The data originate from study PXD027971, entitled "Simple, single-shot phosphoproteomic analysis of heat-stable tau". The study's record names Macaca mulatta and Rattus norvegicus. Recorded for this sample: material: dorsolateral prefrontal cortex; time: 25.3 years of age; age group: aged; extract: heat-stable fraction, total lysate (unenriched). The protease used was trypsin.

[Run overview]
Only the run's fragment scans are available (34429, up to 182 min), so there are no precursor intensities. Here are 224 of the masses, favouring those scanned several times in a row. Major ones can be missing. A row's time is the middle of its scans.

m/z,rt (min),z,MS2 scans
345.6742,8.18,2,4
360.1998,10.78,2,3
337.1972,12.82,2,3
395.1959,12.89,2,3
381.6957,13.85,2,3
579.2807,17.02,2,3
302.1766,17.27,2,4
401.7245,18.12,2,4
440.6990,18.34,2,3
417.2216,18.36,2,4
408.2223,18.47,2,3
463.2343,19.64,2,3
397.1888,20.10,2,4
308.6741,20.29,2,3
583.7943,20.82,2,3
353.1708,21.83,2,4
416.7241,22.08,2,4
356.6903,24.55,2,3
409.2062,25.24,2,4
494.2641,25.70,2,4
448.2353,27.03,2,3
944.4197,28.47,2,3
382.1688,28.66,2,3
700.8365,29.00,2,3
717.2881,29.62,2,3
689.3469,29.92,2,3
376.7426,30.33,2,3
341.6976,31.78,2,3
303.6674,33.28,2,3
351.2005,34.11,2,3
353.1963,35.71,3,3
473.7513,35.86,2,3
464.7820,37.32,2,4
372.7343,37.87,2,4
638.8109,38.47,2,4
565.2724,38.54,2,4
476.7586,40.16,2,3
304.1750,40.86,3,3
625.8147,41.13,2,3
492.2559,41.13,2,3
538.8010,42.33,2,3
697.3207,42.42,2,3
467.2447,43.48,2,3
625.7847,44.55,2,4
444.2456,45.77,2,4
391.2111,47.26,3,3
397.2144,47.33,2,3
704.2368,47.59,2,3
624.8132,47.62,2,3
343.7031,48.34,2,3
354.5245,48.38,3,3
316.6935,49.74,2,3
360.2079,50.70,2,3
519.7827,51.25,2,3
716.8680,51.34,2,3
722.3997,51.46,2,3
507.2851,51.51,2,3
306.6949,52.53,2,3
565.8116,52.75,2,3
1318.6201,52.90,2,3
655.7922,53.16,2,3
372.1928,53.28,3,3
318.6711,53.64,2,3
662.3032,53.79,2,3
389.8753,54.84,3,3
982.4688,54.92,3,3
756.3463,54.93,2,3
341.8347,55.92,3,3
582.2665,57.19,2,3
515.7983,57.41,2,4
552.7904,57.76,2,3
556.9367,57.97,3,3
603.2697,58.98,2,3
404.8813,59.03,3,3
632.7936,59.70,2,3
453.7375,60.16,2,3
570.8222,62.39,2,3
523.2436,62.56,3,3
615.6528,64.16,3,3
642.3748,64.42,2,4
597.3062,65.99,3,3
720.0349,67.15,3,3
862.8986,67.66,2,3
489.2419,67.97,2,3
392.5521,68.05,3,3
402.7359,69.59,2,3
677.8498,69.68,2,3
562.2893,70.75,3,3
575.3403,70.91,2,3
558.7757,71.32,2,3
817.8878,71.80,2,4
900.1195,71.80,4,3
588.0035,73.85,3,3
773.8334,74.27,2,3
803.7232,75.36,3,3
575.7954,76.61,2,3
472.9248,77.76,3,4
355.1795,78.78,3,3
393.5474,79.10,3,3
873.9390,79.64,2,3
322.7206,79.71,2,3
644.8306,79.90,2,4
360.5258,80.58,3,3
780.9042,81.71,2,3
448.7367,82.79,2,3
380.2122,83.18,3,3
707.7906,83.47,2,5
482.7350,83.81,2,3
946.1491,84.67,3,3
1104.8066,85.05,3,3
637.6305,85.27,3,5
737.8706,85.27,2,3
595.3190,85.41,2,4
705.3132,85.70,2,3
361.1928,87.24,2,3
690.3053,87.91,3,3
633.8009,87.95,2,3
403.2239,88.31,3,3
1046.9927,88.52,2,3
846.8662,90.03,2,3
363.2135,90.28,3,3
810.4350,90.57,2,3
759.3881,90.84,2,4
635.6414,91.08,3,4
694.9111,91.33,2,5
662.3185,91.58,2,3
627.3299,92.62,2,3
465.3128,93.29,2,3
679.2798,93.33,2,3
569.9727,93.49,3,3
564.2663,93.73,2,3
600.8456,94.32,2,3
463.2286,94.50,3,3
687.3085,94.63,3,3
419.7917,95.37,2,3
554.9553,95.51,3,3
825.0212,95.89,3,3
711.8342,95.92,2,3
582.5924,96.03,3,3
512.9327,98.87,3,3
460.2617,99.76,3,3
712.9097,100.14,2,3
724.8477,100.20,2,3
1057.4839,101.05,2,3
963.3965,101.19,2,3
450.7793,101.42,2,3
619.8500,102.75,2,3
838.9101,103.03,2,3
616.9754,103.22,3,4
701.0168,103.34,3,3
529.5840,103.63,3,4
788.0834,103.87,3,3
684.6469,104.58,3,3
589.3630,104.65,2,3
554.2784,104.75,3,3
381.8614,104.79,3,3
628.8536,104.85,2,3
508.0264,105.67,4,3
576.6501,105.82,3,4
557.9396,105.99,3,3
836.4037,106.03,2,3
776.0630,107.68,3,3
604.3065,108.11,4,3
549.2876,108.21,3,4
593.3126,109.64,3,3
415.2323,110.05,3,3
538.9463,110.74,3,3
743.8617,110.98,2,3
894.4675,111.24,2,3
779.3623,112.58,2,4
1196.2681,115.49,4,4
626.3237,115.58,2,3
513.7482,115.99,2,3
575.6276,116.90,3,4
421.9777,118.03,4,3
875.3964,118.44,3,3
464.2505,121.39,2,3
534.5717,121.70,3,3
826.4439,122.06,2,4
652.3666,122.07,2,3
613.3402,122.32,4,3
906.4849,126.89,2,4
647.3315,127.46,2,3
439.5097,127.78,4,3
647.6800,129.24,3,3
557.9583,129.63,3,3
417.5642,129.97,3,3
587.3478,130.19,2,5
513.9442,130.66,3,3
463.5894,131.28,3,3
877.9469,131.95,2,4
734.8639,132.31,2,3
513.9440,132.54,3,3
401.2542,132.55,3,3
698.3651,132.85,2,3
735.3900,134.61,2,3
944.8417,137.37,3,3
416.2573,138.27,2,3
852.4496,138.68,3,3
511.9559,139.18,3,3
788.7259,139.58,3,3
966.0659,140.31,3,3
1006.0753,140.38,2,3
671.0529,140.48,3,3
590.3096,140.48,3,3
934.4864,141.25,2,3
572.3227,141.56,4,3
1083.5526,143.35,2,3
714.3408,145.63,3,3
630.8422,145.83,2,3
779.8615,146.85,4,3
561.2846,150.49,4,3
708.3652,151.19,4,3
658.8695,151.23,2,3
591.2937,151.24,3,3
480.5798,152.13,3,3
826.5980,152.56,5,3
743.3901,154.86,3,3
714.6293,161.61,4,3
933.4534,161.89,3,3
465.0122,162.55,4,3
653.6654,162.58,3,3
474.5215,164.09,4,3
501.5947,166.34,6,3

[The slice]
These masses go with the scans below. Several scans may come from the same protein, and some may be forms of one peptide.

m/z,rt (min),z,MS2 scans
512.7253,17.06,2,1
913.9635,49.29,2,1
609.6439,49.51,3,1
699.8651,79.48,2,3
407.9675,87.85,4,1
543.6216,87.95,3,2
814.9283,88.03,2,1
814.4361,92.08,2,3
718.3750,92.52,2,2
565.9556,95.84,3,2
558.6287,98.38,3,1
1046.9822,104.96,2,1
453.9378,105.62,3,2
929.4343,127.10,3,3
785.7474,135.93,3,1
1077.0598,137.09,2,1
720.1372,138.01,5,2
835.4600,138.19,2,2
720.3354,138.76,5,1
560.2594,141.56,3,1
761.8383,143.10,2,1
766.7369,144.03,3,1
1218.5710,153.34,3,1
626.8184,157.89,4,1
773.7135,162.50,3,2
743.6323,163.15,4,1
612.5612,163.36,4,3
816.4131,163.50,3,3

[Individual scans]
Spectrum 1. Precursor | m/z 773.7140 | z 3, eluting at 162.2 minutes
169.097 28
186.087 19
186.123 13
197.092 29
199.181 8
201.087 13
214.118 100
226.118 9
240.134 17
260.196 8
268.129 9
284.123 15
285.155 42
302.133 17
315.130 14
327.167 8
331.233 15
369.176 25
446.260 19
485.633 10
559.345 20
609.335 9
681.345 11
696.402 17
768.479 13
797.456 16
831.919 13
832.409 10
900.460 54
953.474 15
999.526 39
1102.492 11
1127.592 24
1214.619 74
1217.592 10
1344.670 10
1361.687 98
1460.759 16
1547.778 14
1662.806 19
Explained peaks: 214.118 -> b2, 1361.687 -> y12, 1214.619 -> y11, 900.460 -> y8, 285.155 -> b3, 999.526 -> y9, 197.092 -> b2-NH3, 1127.592 -> y10, 559.345 -> y5, 446.260 -> y4, 1662.806 -> y15, 186.087 -> internal NA, 696.402 -> y6, 302.133 -> internal SVD, 797.456 -> y7, 1460.759 -> y13, 284.123 -> internal SVD-H2O, 953.474 -> y18^2+, 331.233 -> y3, 1547.778 -> y14, 315.130 -> internal NAE, 186.123 -> a2, 201.087 -> internal AE, 831.919 -> y15^2+, 681.345 -> y12^2+, 1344.670 -> y12-NH3, 268.129 -> b3-NH3, 260.196 -> y2
Best match: VNAEGSVDSVFSQVCTHLDALK - near certain
From: Adenylate kinase isoenzyme 1 (AK1, A0A5F8AQD9)

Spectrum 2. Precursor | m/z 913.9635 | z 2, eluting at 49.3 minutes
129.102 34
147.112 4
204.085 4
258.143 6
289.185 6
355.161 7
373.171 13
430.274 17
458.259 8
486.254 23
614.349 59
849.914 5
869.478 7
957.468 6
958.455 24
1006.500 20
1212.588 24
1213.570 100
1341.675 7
Explained peaks: 1213.570 -> y12, 614.349 -> b5, 129.102 -> y1-H2O, 958.455 -> y9, 486.254 -> b4, 373.171 -> b3, 458.259 -> a4, 869.478 -> b8, 355.161 -> b3-H2O, 1341.675 -> y13, 258.143 -> b2, 289.185 -> y3, 849.914 -> y16^2+, 147.112 -> y1
Best match: KEDLKPSAPQ[+0.9840]QEGEAAK - toss-up; or KEDLKPSAPQQ[+0.9840]EGEAAK - toss-up
The site of the modification is ambiguous.
From: Gamma-synuclein (EGK_19662, A0A8J8XDQ0)

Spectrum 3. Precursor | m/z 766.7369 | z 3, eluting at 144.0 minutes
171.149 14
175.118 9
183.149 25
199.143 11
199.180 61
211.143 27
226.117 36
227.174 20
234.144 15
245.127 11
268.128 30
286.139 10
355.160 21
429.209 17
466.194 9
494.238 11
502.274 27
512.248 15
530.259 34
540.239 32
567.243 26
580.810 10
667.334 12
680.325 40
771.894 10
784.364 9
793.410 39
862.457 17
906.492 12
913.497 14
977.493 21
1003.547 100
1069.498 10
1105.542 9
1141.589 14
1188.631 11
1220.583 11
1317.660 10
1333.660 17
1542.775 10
Explained peaks: 1003.547 -> y9, 199.180 -> a2, 680.325 -> y6, 793.410 -> y7, 226.117 -> internal PQ, 530.259 -> internal PSTPF, 540.239 -> internal PQEGQ, 268.128 -> internal PST-H2O, 211.143 -> internal IP, 502.274 -> y9^2+, 567.243 -> y5, 183.149 -> internal IP-CO, 355.160 -> internal PQE, 227.174 -> b2, 234.144 -> y2, 906.492 -> y8, 1188.631 -> y11, 245.127 -> internal PF, 286.139 -> internal PST, 771.894 -> y14^2+, 1542.775 -> y14, 1317.660 -> y12, 466.194 -> y4
Best match: IIPSTPFPQEGQPLILTCESK - near certain
From: Cell adhesion molecule 2 (CADM2, F6ZPZ6)

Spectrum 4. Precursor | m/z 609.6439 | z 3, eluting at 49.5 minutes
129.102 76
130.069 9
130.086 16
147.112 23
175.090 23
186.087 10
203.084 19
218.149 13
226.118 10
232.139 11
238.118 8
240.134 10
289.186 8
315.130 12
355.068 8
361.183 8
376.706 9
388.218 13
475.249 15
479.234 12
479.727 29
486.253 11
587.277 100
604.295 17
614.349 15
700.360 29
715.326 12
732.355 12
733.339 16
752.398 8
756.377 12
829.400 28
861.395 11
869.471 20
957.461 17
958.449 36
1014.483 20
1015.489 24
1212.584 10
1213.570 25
Explained peaks: 129.102 -> y1-H2O, 958.449 -> y9, 479.727 -> y9^2+, 1213.570 -> y12, 147.112 -> y1, 869.471 -> b8, 604.295 -> y6, 130.086 -> y1-NH3, 614.349 -> b5, 475.249 -> y5, 218.149 -> y2, 315.130 -> internal QEG, 732.355 -> y7, 715.326 -> y7-NH3, 861.395 -> y8, 486.253 -> b4, 240.134 -> b2-H2O, 289.186 -> y3
Best match: KEDLKPSAPQ[+0.9840]QEGEAAK - toss-up; or KEDLKPSAPQQ[+0.9840]EGEAAK - long shot
The site of the modification is ambiguous.
From: Gamma-synuclein (EGK_19662, A0A8J8XDQ0)

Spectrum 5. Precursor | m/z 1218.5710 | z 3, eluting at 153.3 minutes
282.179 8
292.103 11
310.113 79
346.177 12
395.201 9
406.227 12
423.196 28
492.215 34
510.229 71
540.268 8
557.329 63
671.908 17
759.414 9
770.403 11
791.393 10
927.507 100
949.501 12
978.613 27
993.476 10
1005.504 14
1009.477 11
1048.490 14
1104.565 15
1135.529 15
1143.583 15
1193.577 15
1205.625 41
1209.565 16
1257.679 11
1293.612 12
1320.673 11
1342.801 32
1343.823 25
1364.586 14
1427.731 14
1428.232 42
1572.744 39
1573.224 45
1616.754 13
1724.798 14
Explained peaks: no assignments
Best match: none found

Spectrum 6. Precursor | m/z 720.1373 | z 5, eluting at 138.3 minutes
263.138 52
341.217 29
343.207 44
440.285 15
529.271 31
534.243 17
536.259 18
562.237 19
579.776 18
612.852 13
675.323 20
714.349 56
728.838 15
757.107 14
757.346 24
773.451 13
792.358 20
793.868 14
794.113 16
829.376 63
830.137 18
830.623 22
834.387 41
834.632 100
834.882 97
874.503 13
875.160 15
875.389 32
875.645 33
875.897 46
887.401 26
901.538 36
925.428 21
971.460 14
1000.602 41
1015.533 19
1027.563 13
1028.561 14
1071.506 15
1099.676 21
Explained peaks: 829.376 -> y8, 714.349 -> y7, 263.138 -> b2, 343.207 -> y3, 529.271 -> y5, 887.401 -> y26^3+, 562.237 -> internal YFNH, 579.776 -> y12^2+, 536.259 -> y11^2+, 1071.506 -> y11
Best match: VYYFNHITNASQWERPSGNSSSGGKN[+0.9840]GQGEPAR - very likely
From: Peptidyl-prolyl cis-trans isomerase (PIN1, I2CYP4)

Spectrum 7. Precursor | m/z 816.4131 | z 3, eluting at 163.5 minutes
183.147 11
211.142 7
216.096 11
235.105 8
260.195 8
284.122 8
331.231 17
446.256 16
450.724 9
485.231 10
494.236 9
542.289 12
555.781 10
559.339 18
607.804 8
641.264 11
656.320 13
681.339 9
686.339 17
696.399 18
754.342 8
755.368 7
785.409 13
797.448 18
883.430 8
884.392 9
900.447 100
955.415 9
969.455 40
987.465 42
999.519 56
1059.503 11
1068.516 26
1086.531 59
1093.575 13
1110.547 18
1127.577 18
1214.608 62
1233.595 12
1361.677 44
Against scan 1, this peptide measures about 128.10 Da heavier. The peaks in common include that scan's y5, y6, y7, y9, y10, y11, y12 and y12^2+.
Explained peaks: 1214.608 -> y11, 1086.531 -> b11, 999.519 -> y9, 1361.677 -> y12, 987.465 -> b10, 969.455 -> b10-H2O, 1068.516 -> b11-H2O, 1110.547 -> y10-NH3, 696.399 -> y6, 1127.577 -> y10, 797.448 -> y7, 559.339 -> y5, 686.339 -> b7, 331.231 -> y3, 446.256 -> y4, 785.409 -> b8, 1233.595 -> b12, 542.289 -> b5, 216.096 -> internal SQ, 555.781 -> y10-NH3^2+, 485.231 -> b10-H2O^2+, 681.339 -> y12^2+, 494.236 -> b10^2+, 450.724 -> b9^2+, 607.804 -> y11^2+, 235.105 -> internal FS, 883.430 -> y8-NH3, 260.195 -> y2, 211.142 -> b2-NH3
Best match: KVNAEGSVDSVFSQVCTHLDALK - near certain
From: Adenylate kinase isoenzyme 1 (AK1, A0A5F8AQD9)

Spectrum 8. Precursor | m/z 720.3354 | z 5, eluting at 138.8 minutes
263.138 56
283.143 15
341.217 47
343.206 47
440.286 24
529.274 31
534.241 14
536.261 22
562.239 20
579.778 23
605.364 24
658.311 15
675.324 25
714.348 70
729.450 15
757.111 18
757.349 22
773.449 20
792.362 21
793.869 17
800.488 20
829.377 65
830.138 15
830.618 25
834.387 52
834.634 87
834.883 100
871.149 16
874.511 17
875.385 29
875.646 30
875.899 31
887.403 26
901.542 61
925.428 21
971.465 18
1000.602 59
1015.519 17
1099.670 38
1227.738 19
Explained peaks: 714.348 -> y7, 829.377 -> y8, 263.138 -> b2, 343.206 -> y3, 529.274 -> y5, 887.403 -> y26^3+, 579.778 -> y12^2+, 536.261 -> y11^2+, 562.239 -> internal YFNH, 658.311 -> y20^3+
Best match: VYYFNHITNASQWERPSGNSSSGGKN[+0.9840]GQGEPAR as its M+1 isotope - very likely
From: Peptidyl-prolyl cis-trans isomerase (PIN1, I2CYP4)

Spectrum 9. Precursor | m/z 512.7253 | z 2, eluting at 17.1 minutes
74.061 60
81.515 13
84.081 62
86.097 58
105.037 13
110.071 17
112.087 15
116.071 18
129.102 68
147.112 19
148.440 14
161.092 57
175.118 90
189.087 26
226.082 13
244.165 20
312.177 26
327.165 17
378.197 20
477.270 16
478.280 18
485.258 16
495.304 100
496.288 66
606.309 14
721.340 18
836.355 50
Explained peaks: 129.102 -> y1-H2O, 84.081 -> imm(K-NH3), 74.061 -> a1, 161.092 -> a2, 836.355 -> y8, 189.087 -> b2, 378.197 -> y4, 147.112 -> y1, 721.340 -> y7, 477.270 -> y5, 606.309 -> y6
Best match: TSDDEVGSSK - near certain
From: Aftiphilin clathrin-binding box domain-containing protein (EGK_05380, G7NA67)

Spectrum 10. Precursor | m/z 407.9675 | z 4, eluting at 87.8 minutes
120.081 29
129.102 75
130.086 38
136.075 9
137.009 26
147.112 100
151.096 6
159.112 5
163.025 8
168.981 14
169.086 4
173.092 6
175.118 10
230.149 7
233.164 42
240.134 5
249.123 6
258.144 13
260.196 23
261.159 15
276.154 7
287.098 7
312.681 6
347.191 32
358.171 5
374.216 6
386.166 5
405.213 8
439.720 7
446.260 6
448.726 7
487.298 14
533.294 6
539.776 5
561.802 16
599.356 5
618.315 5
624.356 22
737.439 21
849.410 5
Explained peaks: 147.112 -> y1, 129.102 -> y1-H2O, 130.086 -> y1-NH3, 347.191 -> y3, 258.144 -> y2-H2O, 405.213 -> b7^2+, 448.726 -> b8^2+, 276.154 -> y2, 230.149 -> b2, 439.720 -> b8-H2O^2+, 446.260 -> y4, 533.294 -> y5, 539.776 -> b10-H2O^2+
Best match: TKEN[+0.9840]VVHSVTSVAEK - very likely
From: Gamma-synuclein (EGK_19662, A0A8J8XDQ0)

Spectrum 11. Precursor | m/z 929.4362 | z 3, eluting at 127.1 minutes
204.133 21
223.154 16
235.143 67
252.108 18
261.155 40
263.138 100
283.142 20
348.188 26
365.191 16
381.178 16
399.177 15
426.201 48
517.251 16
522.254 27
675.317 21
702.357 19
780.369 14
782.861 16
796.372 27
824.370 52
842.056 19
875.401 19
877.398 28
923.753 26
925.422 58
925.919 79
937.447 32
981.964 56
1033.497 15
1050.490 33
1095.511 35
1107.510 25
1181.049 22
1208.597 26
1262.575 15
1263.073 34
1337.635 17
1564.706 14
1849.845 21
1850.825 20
Explained peaks: 263.138 -> b2, 925.919 -> y18^2+ M+1, 235.143 -> a2, 925.422 -> y18^2+, 981.964 -> y19^2+, 824.370 -> b6, 426.201 -> b3, 261.155 -> y3, 1263.073 -> y23^2+ M+1, 1050.490 -> y20^2+, 937.447 -> b7, 877.398 -> y10, 522.254 -> y6, 796.372 -> a6, 348.188 -> y4, 923.753 -> prec-NH3^3+, 1107.510 -> y21^2+, 1181.049 -> y22^2+, 1849.845 -> y18, 204.133 -> y2, 842.056 -> y23^3+, 252.108 -> internal NH, 517.251 -> y11^2+, 365.191 -> internal NHI, 1262.575 -> y23^2+, 399.177 -> internal FNH, 1033.497 -> y11
Best match: VYYFNHITNASQWERPSGNSSSGGK - near certain
From: Peptidyl-prolyl cis-trans isomerase (PIN1, I2CYP4)

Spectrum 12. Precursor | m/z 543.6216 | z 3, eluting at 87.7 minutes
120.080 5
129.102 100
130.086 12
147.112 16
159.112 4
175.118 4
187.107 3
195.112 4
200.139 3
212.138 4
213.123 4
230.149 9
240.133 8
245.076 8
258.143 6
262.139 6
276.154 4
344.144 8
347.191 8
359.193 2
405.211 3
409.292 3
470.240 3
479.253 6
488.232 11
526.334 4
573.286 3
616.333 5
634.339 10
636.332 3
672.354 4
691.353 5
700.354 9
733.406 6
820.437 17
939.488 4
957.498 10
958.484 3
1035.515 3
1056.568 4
The same neutral mass as scan 10, at another charge and at about the same time. Shared peaks include that scan's b2, b7^2+, y1, y2 and y3.
Explained peaks: 129.102 -> y1-H2O, 820.437 -> y8, 147.112 -> y1, 130.086 -> y1-NH3, 634.339 -> y6, 957.498 -> y9, 700.354 -> y13^2+, 230.149 -> b2, 245.076 -> internal EN[+0.9840], 344.144 -> internal EN[+0.9840]V, 347.191 -> y3, 479.253 -> y9^2+, 733.406 -> y7, 258.143 -> y2-H2O, 616.333 -> y6-H2O, 691.353 -> y13-H2O^2+, 212.138 -> b2-H2O, 159.112 -> internal SV-CO, 276.154 -> y2, 672.354 -> b6, 939.488 -> y9-H2O, 213.123 -> b2-NH3, 1056.568 -> y10, 405.211 -> b7^2+, 187.107 -> internal SV, 573.286 -> b5, 359.193 -> b3
Best match: TKEN[+0.9840]VVHSVTSVAEK - very likely
From: Gamma-synuclein (EGK_19662, A0A8J8XDQ0)

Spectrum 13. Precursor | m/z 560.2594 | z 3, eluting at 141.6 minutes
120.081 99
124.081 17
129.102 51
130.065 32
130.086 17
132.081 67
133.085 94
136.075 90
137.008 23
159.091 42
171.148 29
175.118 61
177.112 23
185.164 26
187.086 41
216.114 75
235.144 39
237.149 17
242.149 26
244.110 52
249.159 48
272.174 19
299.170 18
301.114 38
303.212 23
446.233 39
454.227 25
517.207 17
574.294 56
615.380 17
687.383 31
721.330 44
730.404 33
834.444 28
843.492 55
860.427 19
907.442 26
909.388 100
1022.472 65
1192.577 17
Explained peaks: 909.388 -> y8, 216.114 -> a2, 1022.472 -> y9, 175.118 -> y1, 244.110 -> b2, 721.330 -> y6, 159.091 -> imm(W), 301.114 -> internal DQG, 303.212 -> y2, 299.170 -> internal QGL, 1192.577 -> y11
Best match: GWDQGLLGMCEGEKR - near certain
From: peptidylprolyl isomerase (FKBP2, A0A1D5QSN2)

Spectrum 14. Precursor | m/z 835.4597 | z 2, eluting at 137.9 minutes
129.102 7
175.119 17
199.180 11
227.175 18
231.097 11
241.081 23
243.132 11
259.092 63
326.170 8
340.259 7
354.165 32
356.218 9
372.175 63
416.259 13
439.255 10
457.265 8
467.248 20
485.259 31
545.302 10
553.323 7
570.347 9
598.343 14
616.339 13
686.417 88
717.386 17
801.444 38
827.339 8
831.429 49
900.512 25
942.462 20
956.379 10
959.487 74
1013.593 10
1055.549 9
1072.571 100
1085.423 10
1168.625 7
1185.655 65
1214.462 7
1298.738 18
Explained peaks: 1072.571 -> y9, 959.487 -> y8, 1185.655 -> y10, 259.092 -> b2, 372.175 -> b3, 831.429 -> y7, 354.165 -> b3-H2O, 485.259 -> b4, 241.081 -> b2-H2O, 942.462 -> y8-NH3, 467.248 -> b4-H2O, 1298.738 -> y11, 227.175 -> internal LL, 175.119 -> y1, 717.386 -> y6, 598.343 -> b5, 416.259 -> y3, 616.339 -> y5, 231.097 -> a2, 243.132 -> internal EL, 199.180 -> internal LL-CO, 545.302 -> y4, 1055.549 -> y9-NH3, 570.347 -> a5, 356.218 -> internal ELL, 457.265 -> a4, 340.259 -> internal LLL, 1168.625 -> y10-NH3
Best match: EELLLLQNTAEQLR - near certain
From: Neuronal pentraxin receptor (NPTXR, H9FS44)

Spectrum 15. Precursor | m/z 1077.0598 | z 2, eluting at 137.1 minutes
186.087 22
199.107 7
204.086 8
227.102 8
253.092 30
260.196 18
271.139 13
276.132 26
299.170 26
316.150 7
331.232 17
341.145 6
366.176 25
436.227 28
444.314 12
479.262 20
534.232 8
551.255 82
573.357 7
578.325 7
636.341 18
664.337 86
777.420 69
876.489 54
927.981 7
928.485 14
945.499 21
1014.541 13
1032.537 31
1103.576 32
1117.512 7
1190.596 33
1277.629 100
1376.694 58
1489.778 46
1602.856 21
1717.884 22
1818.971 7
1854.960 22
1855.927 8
Explained peaks: 1277.629 -> y13, 664.337 -> b6, 551.255 -> b5, 777.420 -> b7, 1376.694 -> y14, 876.489 -> b8, 1489.778 -> y15, 1190.596 -> y12, 1103.576 -> y11, 1032.537 -> y10, 253.092 -> internal HD, 436.227 -> b4, 299.170 -> b3, 366.176 -> internal IHD, 1854.960 -> y18, 186.087 -> b2, 1717.884 -> y17, 1602.856 -> y16, 945.499 -> y9, 479.262 -> internal IHDI, 260.196 -> y2, 636.341 -> a6, 331.232 -> y3, 928.485 -> y18^2+ M+1, 444.314 -> y4, 534.232 -> b5-NH3, 573.357 -> y5, 927.981 -> y18^2+
Best match: NAIHDILVSSASGNSNELALK - near certain
From: cAMP-dependent protein kinase inhibitor (EGK_19061, A0A8J8XFU5)

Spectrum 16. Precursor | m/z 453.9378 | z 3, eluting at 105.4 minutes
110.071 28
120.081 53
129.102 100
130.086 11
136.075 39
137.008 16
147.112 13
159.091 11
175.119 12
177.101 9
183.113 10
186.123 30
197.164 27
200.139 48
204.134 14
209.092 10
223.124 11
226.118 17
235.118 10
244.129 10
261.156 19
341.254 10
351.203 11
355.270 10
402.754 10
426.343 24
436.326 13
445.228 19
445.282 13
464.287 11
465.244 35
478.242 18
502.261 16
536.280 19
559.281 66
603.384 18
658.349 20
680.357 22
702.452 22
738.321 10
Explained peaks: 129.102 -> y1-H2O, 559.281 -> y7, 120.081 -> imm(F), 186.123 -> y2-H2O, 702.452 -> b6, 658.349 -> y8, 603.384 -> b5, 502.261 -> y6, 204.134 -> y2, 147.112 -> y1, 130.086 -> y1-NH3, 223.124 -> y5^2+, 355.270 -> internal KII
Best match: TKIIFVVGGPGSGK - near certain
From: Adenylate kinase isoenzyme 1 (AK1, A0A5F8AQD9)

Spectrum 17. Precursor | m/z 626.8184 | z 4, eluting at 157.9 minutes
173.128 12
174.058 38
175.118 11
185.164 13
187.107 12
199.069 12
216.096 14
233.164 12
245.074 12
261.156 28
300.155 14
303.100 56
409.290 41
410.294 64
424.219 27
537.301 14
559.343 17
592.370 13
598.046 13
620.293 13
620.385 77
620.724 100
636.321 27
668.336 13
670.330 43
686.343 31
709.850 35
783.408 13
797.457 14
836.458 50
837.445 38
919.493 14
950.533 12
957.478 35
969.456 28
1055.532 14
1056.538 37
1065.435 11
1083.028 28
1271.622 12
Against scan 7, the neutral mass is about 57.03 Da heavier. The peaks in common include scan 7's b7, y5 and y7. Shifted by that mass, divided by the ion's charge: that scan's y9 to 1056.538, y11 to 1271.622, y11^2+ to 636.321, y12^2+ to 709.850.
Explained peaks: 1056.538 -> y9, 709.850 -> y12^2+, 957.478 -> y8, 686.343 -> b7, 969.456 -> b10-H2O, 636.321 -> y11^2+, 559.343 -> y5, 797.457 -> y7, 300.155 -> b6^2+, 668.336 -> b7-H2O, 1271.622 -> y11
Best match: KVNAEGSVDSVFSQVC[+57.0215]THLDALK - very likely
From: Adenylate kinase isoenzyme 1 (AK1, A0A5F8AQD9)

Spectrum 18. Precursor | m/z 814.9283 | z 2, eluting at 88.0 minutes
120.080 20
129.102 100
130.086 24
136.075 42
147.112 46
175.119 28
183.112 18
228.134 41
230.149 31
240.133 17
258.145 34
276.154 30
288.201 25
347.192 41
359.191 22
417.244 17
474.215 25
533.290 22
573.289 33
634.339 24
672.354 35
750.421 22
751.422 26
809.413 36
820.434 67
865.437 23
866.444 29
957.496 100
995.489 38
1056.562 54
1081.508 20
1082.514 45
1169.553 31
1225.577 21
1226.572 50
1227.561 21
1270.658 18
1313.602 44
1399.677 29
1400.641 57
Same neutral mass as scan 12, at another charge and at about the same time. The peaks in common include scan 12's b6, y1, y2, y3, y6, y8, y9 and y10.
Explained peaks: 129.102 -> y1-H2O, 957.496 -> y9, 820.434 -> y8, 1056.562 -> y10, 147.112 -> y1, 347.192 -> y3, 809.413 -> b7, 672.354 -> b6, 258.145 -> y2-H2O, 573.289 -> b5, 230.149 -> b2, 276.154 -> y2, 474.215 -> b4, 130.086 -> y1-NH3, 634.339 -> y6, 359.191 -> b3, 533.290 -> y5, 1270.658 -> y12
Best match: TKEN[+0.9840]VVHSVTSVAEK - near certain
From: Gamma-synuclein (EGK_19662, A0A8J8XDQ0)

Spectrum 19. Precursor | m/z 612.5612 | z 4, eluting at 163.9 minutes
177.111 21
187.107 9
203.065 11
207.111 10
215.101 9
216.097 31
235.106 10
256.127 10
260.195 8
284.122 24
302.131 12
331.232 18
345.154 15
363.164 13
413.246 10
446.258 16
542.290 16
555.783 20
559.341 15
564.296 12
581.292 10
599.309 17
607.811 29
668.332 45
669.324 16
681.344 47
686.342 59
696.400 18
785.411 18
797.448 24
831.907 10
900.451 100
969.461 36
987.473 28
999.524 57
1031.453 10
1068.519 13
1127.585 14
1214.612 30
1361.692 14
The same neutral mass as scan 7, in a different charge state and at about the same time. The peaks in common include scan 7's y6, y7, y9, y10, y11, y11^2+, y12 and y12^2+.
Explained peaks: 686.342 -> b7, 999.524 -> y9, 681.344 -> y12^2+, 668.332 -> b7-H2O, 969.461 -> b10-H2O, 216.097 -> internal SQ, 1214.612 -> y11, 607.811 -> y11^2+, 987.473 -> b10, 797.448 -> y7, 284.122 -> internal SVD-H2O, 555.783 -> y10-NH3^2+, 785.411 -> b8, 331.232 -> y3, 696.400 -> y6, 599.309 -> b6, 446.258 -> y4, 542.290 -> b5, 345.154 -> internal FSQ-H2O, 559.341 -> y5, 1127.585 -> y10, 1361.692 -> y12, 363.164 -> internal FSQ, 1068.519 -> b11-H2O, 302.131 -> internal SVD, 564.296 -> y10^2+, 203.065 -> internal DS, 207.111 -> internal FS-CO, 831.907 -> y15^2+, 413.246 -> b4, 235.106 -> internal FS, 187.107 -> internal SV, 215.101 -> internal VD, 260.195 -> y2
Best match: KVNAEGSVDSVFSQVCTHLDALK - near certain
From: Adenylate kinase isoenzyme 1 (AK1, A0A5F8AQD9)

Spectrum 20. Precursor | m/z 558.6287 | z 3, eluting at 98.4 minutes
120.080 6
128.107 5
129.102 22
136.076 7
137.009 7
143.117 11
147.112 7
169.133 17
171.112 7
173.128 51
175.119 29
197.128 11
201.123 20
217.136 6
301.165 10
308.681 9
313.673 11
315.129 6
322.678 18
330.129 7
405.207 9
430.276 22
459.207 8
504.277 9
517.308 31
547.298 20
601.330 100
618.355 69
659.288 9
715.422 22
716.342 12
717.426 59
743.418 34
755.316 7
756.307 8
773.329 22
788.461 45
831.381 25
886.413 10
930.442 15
Explained peaks: 601.330 -> y6-NH3, 618.355 -> y6, 717.426 -> y7, 173.128 -> a2, 788.461 -> y8, 517.308 -> y5, 175.119 -> y1, 430.276 -> y4, 773.329 -> b7, 201.123 -> b2, 143.117 -> internal AV-CO, 301.165 -> y6-NH3^2+, 886.413 -> b8, 659.288 -> b6, 756.307 -> b7-NH3, 459.207 -> b4, 171.112 -> internal AV, 755.316 -> b7-H2O, 330.129 -> internal EEA, 315.129 -> internal AEN
Best match: TVEEAENIAVTSGVVR - near certain
From: Gamma-synuclein (EGK_19662, A0A8J8XDQ0)

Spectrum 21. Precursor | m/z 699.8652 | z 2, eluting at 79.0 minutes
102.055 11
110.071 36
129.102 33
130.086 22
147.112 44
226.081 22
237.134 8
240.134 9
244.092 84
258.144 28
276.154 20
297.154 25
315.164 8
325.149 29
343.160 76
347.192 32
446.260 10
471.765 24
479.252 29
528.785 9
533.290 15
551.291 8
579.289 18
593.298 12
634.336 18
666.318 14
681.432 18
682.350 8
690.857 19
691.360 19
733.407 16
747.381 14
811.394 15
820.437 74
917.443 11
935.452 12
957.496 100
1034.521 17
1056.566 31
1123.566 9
Relative to scan 10, this peptide measures about 230.13 Da lighter. Shared peaks include scan 10's y1, y2, y3, y4 and y5.
Explained peaks: 957.496 -> y9, 244.092 -> b2, 343.160 -> b3, 820.437 -> y8, 147.112 -> y1, 110.071 -> imm(H), 129.102 -> y1-H2O, 347.192 -> y3, 1056.566 -> y10, 325.149 -> b3-H2O, 479.252 -> y9^2+, 258.144 -> y2-H2O, 226.081 -> b2-H2O, 130.086 -> y1-NH3, 276.154 -> y2, 691.360 -> prec-H2O^2+ M+1, 690.857 -> prec-H2O^2+, 579.289 -> b5, 634.336 -> y6, 1034.521 -> b10-H2O, 733.407 -> y7, 533.290 -> y5, 747.381 -> b7-H2O, 666.318 -> b6, 935.452 -> b9-H2O, 102.055 -> a1, 446.260 -> y4, 1123.566 -> b11, 528.785 -> y10^2+, 551.291 -> a5, 315.164 -> a3, 237.134 -> internal VH
Best match: ENVVHSVTSVAEK - near certain
From: Gamma-synuclein (EGK_19662, A0A8J8XDQ0)

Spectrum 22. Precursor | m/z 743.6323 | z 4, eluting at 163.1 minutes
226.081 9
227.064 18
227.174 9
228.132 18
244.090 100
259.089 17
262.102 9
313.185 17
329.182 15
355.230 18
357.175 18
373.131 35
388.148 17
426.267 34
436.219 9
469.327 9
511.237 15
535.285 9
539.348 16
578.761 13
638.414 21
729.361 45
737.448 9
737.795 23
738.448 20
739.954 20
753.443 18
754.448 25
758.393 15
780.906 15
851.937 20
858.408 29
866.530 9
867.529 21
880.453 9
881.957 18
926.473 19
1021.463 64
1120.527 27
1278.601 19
Explained peaks: 244.090 -> b3, 1021.463 -> y9, 729.361 -> y7, 858.408 -> y8, 1120.527 -> y10, 851.937 -> y16^2+, 926.473 -> b18^2+, 1278.601 -> y12, 881.957 -> b17-H2O^2+, 228.132 -> internal IN, 357.175 -> b4, 511.237 -> y9^2+, 226.081 -> b3-H2O, 436.219 -> y4, 535.285 -> y5, 227.174 -> internal LL
Best match: GADINAPDKHHITPLLSAVYEGHVSCVK - very likely
From: Myotrophin (MTPN, F7H568)

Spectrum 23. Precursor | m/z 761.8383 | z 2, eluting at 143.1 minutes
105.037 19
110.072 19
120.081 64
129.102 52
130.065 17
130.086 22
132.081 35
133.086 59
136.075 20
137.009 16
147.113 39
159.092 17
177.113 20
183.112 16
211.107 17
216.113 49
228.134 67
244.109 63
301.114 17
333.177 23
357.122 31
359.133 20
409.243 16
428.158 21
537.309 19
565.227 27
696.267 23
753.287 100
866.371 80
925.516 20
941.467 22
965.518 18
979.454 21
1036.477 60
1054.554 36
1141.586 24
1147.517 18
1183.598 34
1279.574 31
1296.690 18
Against scan 13, the neutral mass is about 156.09 Da lighter. The peaks in common include scan 13's b2. Moved by the same mass: scan 13's y2 to 147.113 (y1 here), y6 to 565.227 (y5 here), y8 to 753.287 (y7 here), y9 to 866.371 (y8 here), y11 to 1036.477 (y10 here).
Explained peaks: 753.287 -> y7, 866.371 -> y8, 244.109 -> b2, 1036.477 -> y10, 129.102 -> y1-H2O, 216.113 -> a2, 147.113 -> y1, 1279.574 -> y12, 565.227 -> y5, 696.267 -> y6, 333.177 -> y3, 130.086 -> y1-NH3, 979.454 -> y9, 359.133 -> b3, 1147.517 -> y11-NH3, 159.092 -> imm(W), 301.114 -> internal DQG
Best match: GWDQGLLGMCEGEK - near certain
From: peptidylprolyl isomerase (FKBP2, A0A1D5QSN2)

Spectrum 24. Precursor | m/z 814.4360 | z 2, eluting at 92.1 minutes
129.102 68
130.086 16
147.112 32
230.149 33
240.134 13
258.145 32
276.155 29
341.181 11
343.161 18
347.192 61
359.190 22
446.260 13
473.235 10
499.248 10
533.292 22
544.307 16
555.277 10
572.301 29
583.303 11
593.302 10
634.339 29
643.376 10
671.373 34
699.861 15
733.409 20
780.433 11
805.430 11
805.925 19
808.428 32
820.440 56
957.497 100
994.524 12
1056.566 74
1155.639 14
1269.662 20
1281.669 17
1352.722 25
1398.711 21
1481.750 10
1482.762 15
Against scan 10, the neutral mass is about 0.98 Da lighter. Recurring here: scan 10's b2, y1, y2, y3, y4 and y5.
Explained peaks: 957.497 -> y9, 1056.566 -> y10, 129.102 -> y1-H2O, 347.192 -> y3, 820.440 -> y8, 671.373 -> b6, 230.149 -> b2, 808.428 -> b7, 147.112 -> y1, 258.145 -> y2-H2O, 572.301 -> b5, 634.339 -> y6, 276.155 -> y2, 1352.722 -> b13, 533.292 -> y5, 359.190 -> b3, 1398.711 -> y13, 733.409 -> y7, 1269.662 -> y12, 805.925 -> prec-NH3^2+, 343.161 -> internal ENV, 1281.669 -> b12, 130.086 -> y1-NH3, 544.307 -> a5, 699.861 -> y13^2+, 1482.762 -> b14 M+1, 1155.639 -> y11, 446.260 -> y4, 994.524 -> b9, 583.303 -> b11-NH3^2+, 780.433 -> a7, 805.430 -> prec-H2O^2+, 341.181 -> b3-H2O, 643.376 -> a6, 555.277 -> b5-NH3, 1481.750 -> b14, 473.235 -> b4
Best match: TKENVVHSVTSVAEK - near certain
From: Gamma-synuclein (EGK_19662, A0A8J8XDQ0)

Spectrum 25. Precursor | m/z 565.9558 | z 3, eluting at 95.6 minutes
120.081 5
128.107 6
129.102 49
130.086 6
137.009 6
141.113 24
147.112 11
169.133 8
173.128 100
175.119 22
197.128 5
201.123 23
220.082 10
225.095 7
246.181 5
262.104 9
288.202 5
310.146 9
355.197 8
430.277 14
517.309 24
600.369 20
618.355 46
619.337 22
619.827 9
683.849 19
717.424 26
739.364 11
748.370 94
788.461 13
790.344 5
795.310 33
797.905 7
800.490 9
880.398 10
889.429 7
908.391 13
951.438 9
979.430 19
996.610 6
Relative to scan 20, the neutral mass is about 21.98 Da heavier. The peaks in common include that scan's b2, y1, y4, y5, y6, y7 and y8. Shifted by that mass: that scan's b7 to 795.310, b8 to 908.391.
Explained peaks: 173.128 -> a2, 748.370 -> y14^2+, 618.355 -> y6, 795.310 -> b7, 717.424 -> y7, 517.309 -> y5, 201.123 -> b2, 175.119 -> y1, 979.430 -> b9, 683.849 -> y13^2+, 430.277 -> y4, 788.461 -> y8, 908.391 -> b8, 739.364 -> y14-H2O^2+, 880.398 -> a8, 951.438 -> a9, 797.905 -> y15^2+
Best match: TVEEAENIAVTSGVVR with a sodium ion in place of a proton (+21.982 Da) (unlocalised) - very likely
From: Gamma-synuclein (EGK_19662, A0A8J8XDQ0)

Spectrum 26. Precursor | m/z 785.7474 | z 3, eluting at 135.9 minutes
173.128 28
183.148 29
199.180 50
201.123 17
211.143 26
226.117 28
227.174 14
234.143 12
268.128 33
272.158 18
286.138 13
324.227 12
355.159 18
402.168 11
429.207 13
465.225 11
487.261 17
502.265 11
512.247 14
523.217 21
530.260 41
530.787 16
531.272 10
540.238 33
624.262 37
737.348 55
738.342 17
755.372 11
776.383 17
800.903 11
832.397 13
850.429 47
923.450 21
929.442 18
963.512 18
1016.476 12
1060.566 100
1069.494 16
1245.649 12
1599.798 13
Relative to scan 3, this peptide measures about 57.03 Da heavier. Shared peaks include scan 3's b2 and y2. Shifted by that mass: scan 3's y4 to 523.217, y5 to 624.262, y6 to 737.348, y7 to 850.429, y8 to 963.512.
Explained peaks: 1060.566 -> y9, 737.348 -> y6, 199.180 -> a2, 850.429 -> y7, 530.260 -> internal PSTPF, 624.262 -> y5, 540.238 -> internal PQEGQ, 268.128 -> internal PST-H2O, 183.148 -> internal IP-CO, 226.117 -> internal PQ, 211.143 -> internal IP, 523.217 -> y4, 355.159 -> internal PQE, 963.512 -> y8, 530.787 -> y9^2+, 227.174 -> b2, 286.138 -> internal PST, 1599.798 -> y14, 1245.649 -> y11, 324.227 -> b3, 234.143 -> y2
Best match: IIPSTPFPQEGQPLILTC[+57.0215]ESK - near certain
From: Cell adhesion molecule 2 (CADM2, F6ZPZ6)

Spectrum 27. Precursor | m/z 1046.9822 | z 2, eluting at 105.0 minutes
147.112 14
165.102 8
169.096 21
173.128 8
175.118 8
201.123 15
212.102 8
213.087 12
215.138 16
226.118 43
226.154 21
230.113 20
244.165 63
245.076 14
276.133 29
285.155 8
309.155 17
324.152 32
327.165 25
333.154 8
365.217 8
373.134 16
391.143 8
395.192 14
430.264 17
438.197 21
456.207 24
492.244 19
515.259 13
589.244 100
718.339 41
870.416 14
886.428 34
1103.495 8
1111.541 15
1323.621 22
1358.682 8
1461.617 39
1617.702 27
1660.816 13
Explained peaks: 244.165 -> y2, 1461.617 -> y13, 1617.702 -> y15, 226.154 -> y2-H2O, 430.264 -> y4, 201.123 -> b2, 147.112 -> y1, 515.259 -> b5-H2O, 333.154 -> internal FQG, 173.128 -> a2, 285.155 -> internal QGV
Best match: VTFQGVGDEEDEDEISVPK - very likely
From: CD2 antigen cytoplasmic tail-binding protein 2 (CD2BP2, H9Z4B4)

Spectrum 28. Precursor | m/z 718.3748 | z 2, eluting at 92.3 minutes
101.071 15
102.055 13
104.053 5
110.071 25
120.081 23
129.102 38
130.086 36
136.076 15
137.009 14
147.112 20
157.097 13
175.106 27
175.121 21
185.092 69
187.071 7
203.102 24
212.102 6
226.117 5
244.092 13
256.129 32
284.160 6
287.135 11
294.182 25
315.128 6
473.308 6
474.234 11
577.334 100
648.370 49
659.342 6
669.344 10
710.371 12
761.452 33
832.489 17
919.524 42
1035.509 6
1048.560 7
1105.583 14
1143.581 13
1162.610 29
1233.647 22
Explained peaks: no assignments
Best match: unassigned

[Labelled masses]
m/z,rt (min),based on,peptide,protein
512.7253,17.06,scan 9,TSDDEVGSSK,Aftiphilin clathrin-binding box domain-containing protein (G7NA67)
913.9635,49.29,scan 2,KEDLKPSAPQ[+0.9840]QEGEAAK (site uncertain),Gamma-synuclein (A0A8J8XDQ0)
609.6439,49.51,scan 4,KEDLKPSAPQ[+0.9840]QEGEAAK (site uncertain),Gamma-synuclein (A0A8J8XDQ0)
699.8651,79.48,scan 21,ENVVHSVTSVAEK,Gamma-synuclein (A0A8J8XDQ0)
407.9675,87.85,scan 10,TKEN[+0.9840]VVHSVTSVAEK,Gamma-synuclein (A0A8J8XDQ0)
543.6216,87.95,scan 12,TKEN[+0.9840]VVHSVTSVAEK,Gamma-synuclein (A0A8J8XDQ0)
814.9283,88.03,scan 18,TKEN[+0.9840]VVHSVTSVAEK,Gamma-synuclein (A0A8J8XDQ0)
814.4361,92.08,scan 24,TKENVVHSVTSVAEK,Gamma-synuclein (A0A8J8XDQ0)
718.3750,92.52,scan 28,no label,-
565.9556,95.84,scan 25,"TVEEAENIAVTSGVVR and a sodium ion in place of a proton (+21.982 Da), position not fixed by the fragments",Gamma-synuclein (A0A8J8XDQ0)
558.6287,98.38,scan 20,TVEEAENIAVTSGVVR,Gamma-synuclein (A0A8J8XDQ0)
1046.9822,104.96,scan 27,VTFQGVGDEEDEDEISVPK,CD2BP2
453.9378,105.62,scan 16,TKIIFVVGGPGSGK,AK1
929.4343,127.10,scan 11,VYYFNHITNASQWERPSGNSSSGGK,PIN1
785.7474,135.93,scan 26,IIPSTPFPQEGQPLILTC[+57.0215]ESK,CADM2
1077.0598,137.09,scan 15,NAIHDILVSSASGNSNELALK,cAMP-dependent protein kinase inhibitor (A0A8J8XFU5)
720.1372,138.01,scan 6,VYYFNHITNASQWERPSGNSSSGGKN[+0.9840]GQGEPAR,PIN1
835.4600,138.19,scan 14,EELLLLQNTAEQLR,NPTXR
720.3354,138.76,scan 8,VYYFNHITNASQWERPSGNSSSGGKN[+0.9840]GQGEPAR as its M+1 isotope,PIN1
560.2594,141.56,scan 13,GWDQGLLGMCEGEKR,FKBP2
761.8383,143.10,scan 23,GWDQGLLGMCEGEK,FKBP2
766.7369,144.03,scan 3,IIPSTPFPQEGQPLILTCESK,CADM2
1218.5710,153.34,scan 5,no label,-
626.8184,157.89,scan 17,KVNAEGSVDSVFSQVC[+57.0215]THLDALK,AK1
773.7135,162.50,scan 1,VNAEGSVDSVFSQVCTHLDALK,AK1
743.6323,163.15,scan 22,GADINAPDKHHITPLLSAVYEGHVSCVK,MTPN
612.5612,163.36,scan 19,KVNAEGSVDSVFSQVCTHLDALK,AK1
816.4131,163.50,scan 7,KVNAEGSVDSVFSQVCTHLDALK,AK1

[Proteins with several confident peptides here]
- Scans 1, 7, 16, 17 and 19: 3 peptides of Adenylate kinase isoenzyme 1 (AK1, A0A5F8AQD9). These scans cover residues 95-108 and 259-281 of its 281 residues.
- Scans 2, 4, 10, 12, 18, 20, 21, 24 and 25: 4 peptides of Gamma-synuclein (EGK_19662, A0A8J8XDQ0). These scans cover residues 44-58 and 81-113 of its 127 residues.
- Scans 6, 8 and 11: 2 peptides of Peptidyl-prolyl cis-trans isomerase (PIN1, I2CYP4). These scans cover residues 22-54 of its 163 residues.
- Scans 13 and 23: 2 peptides of peptidylprolyl isomerase (FKBP2, A0A1D5QSN2). These scans cover residues 329-343 of its 383 residues.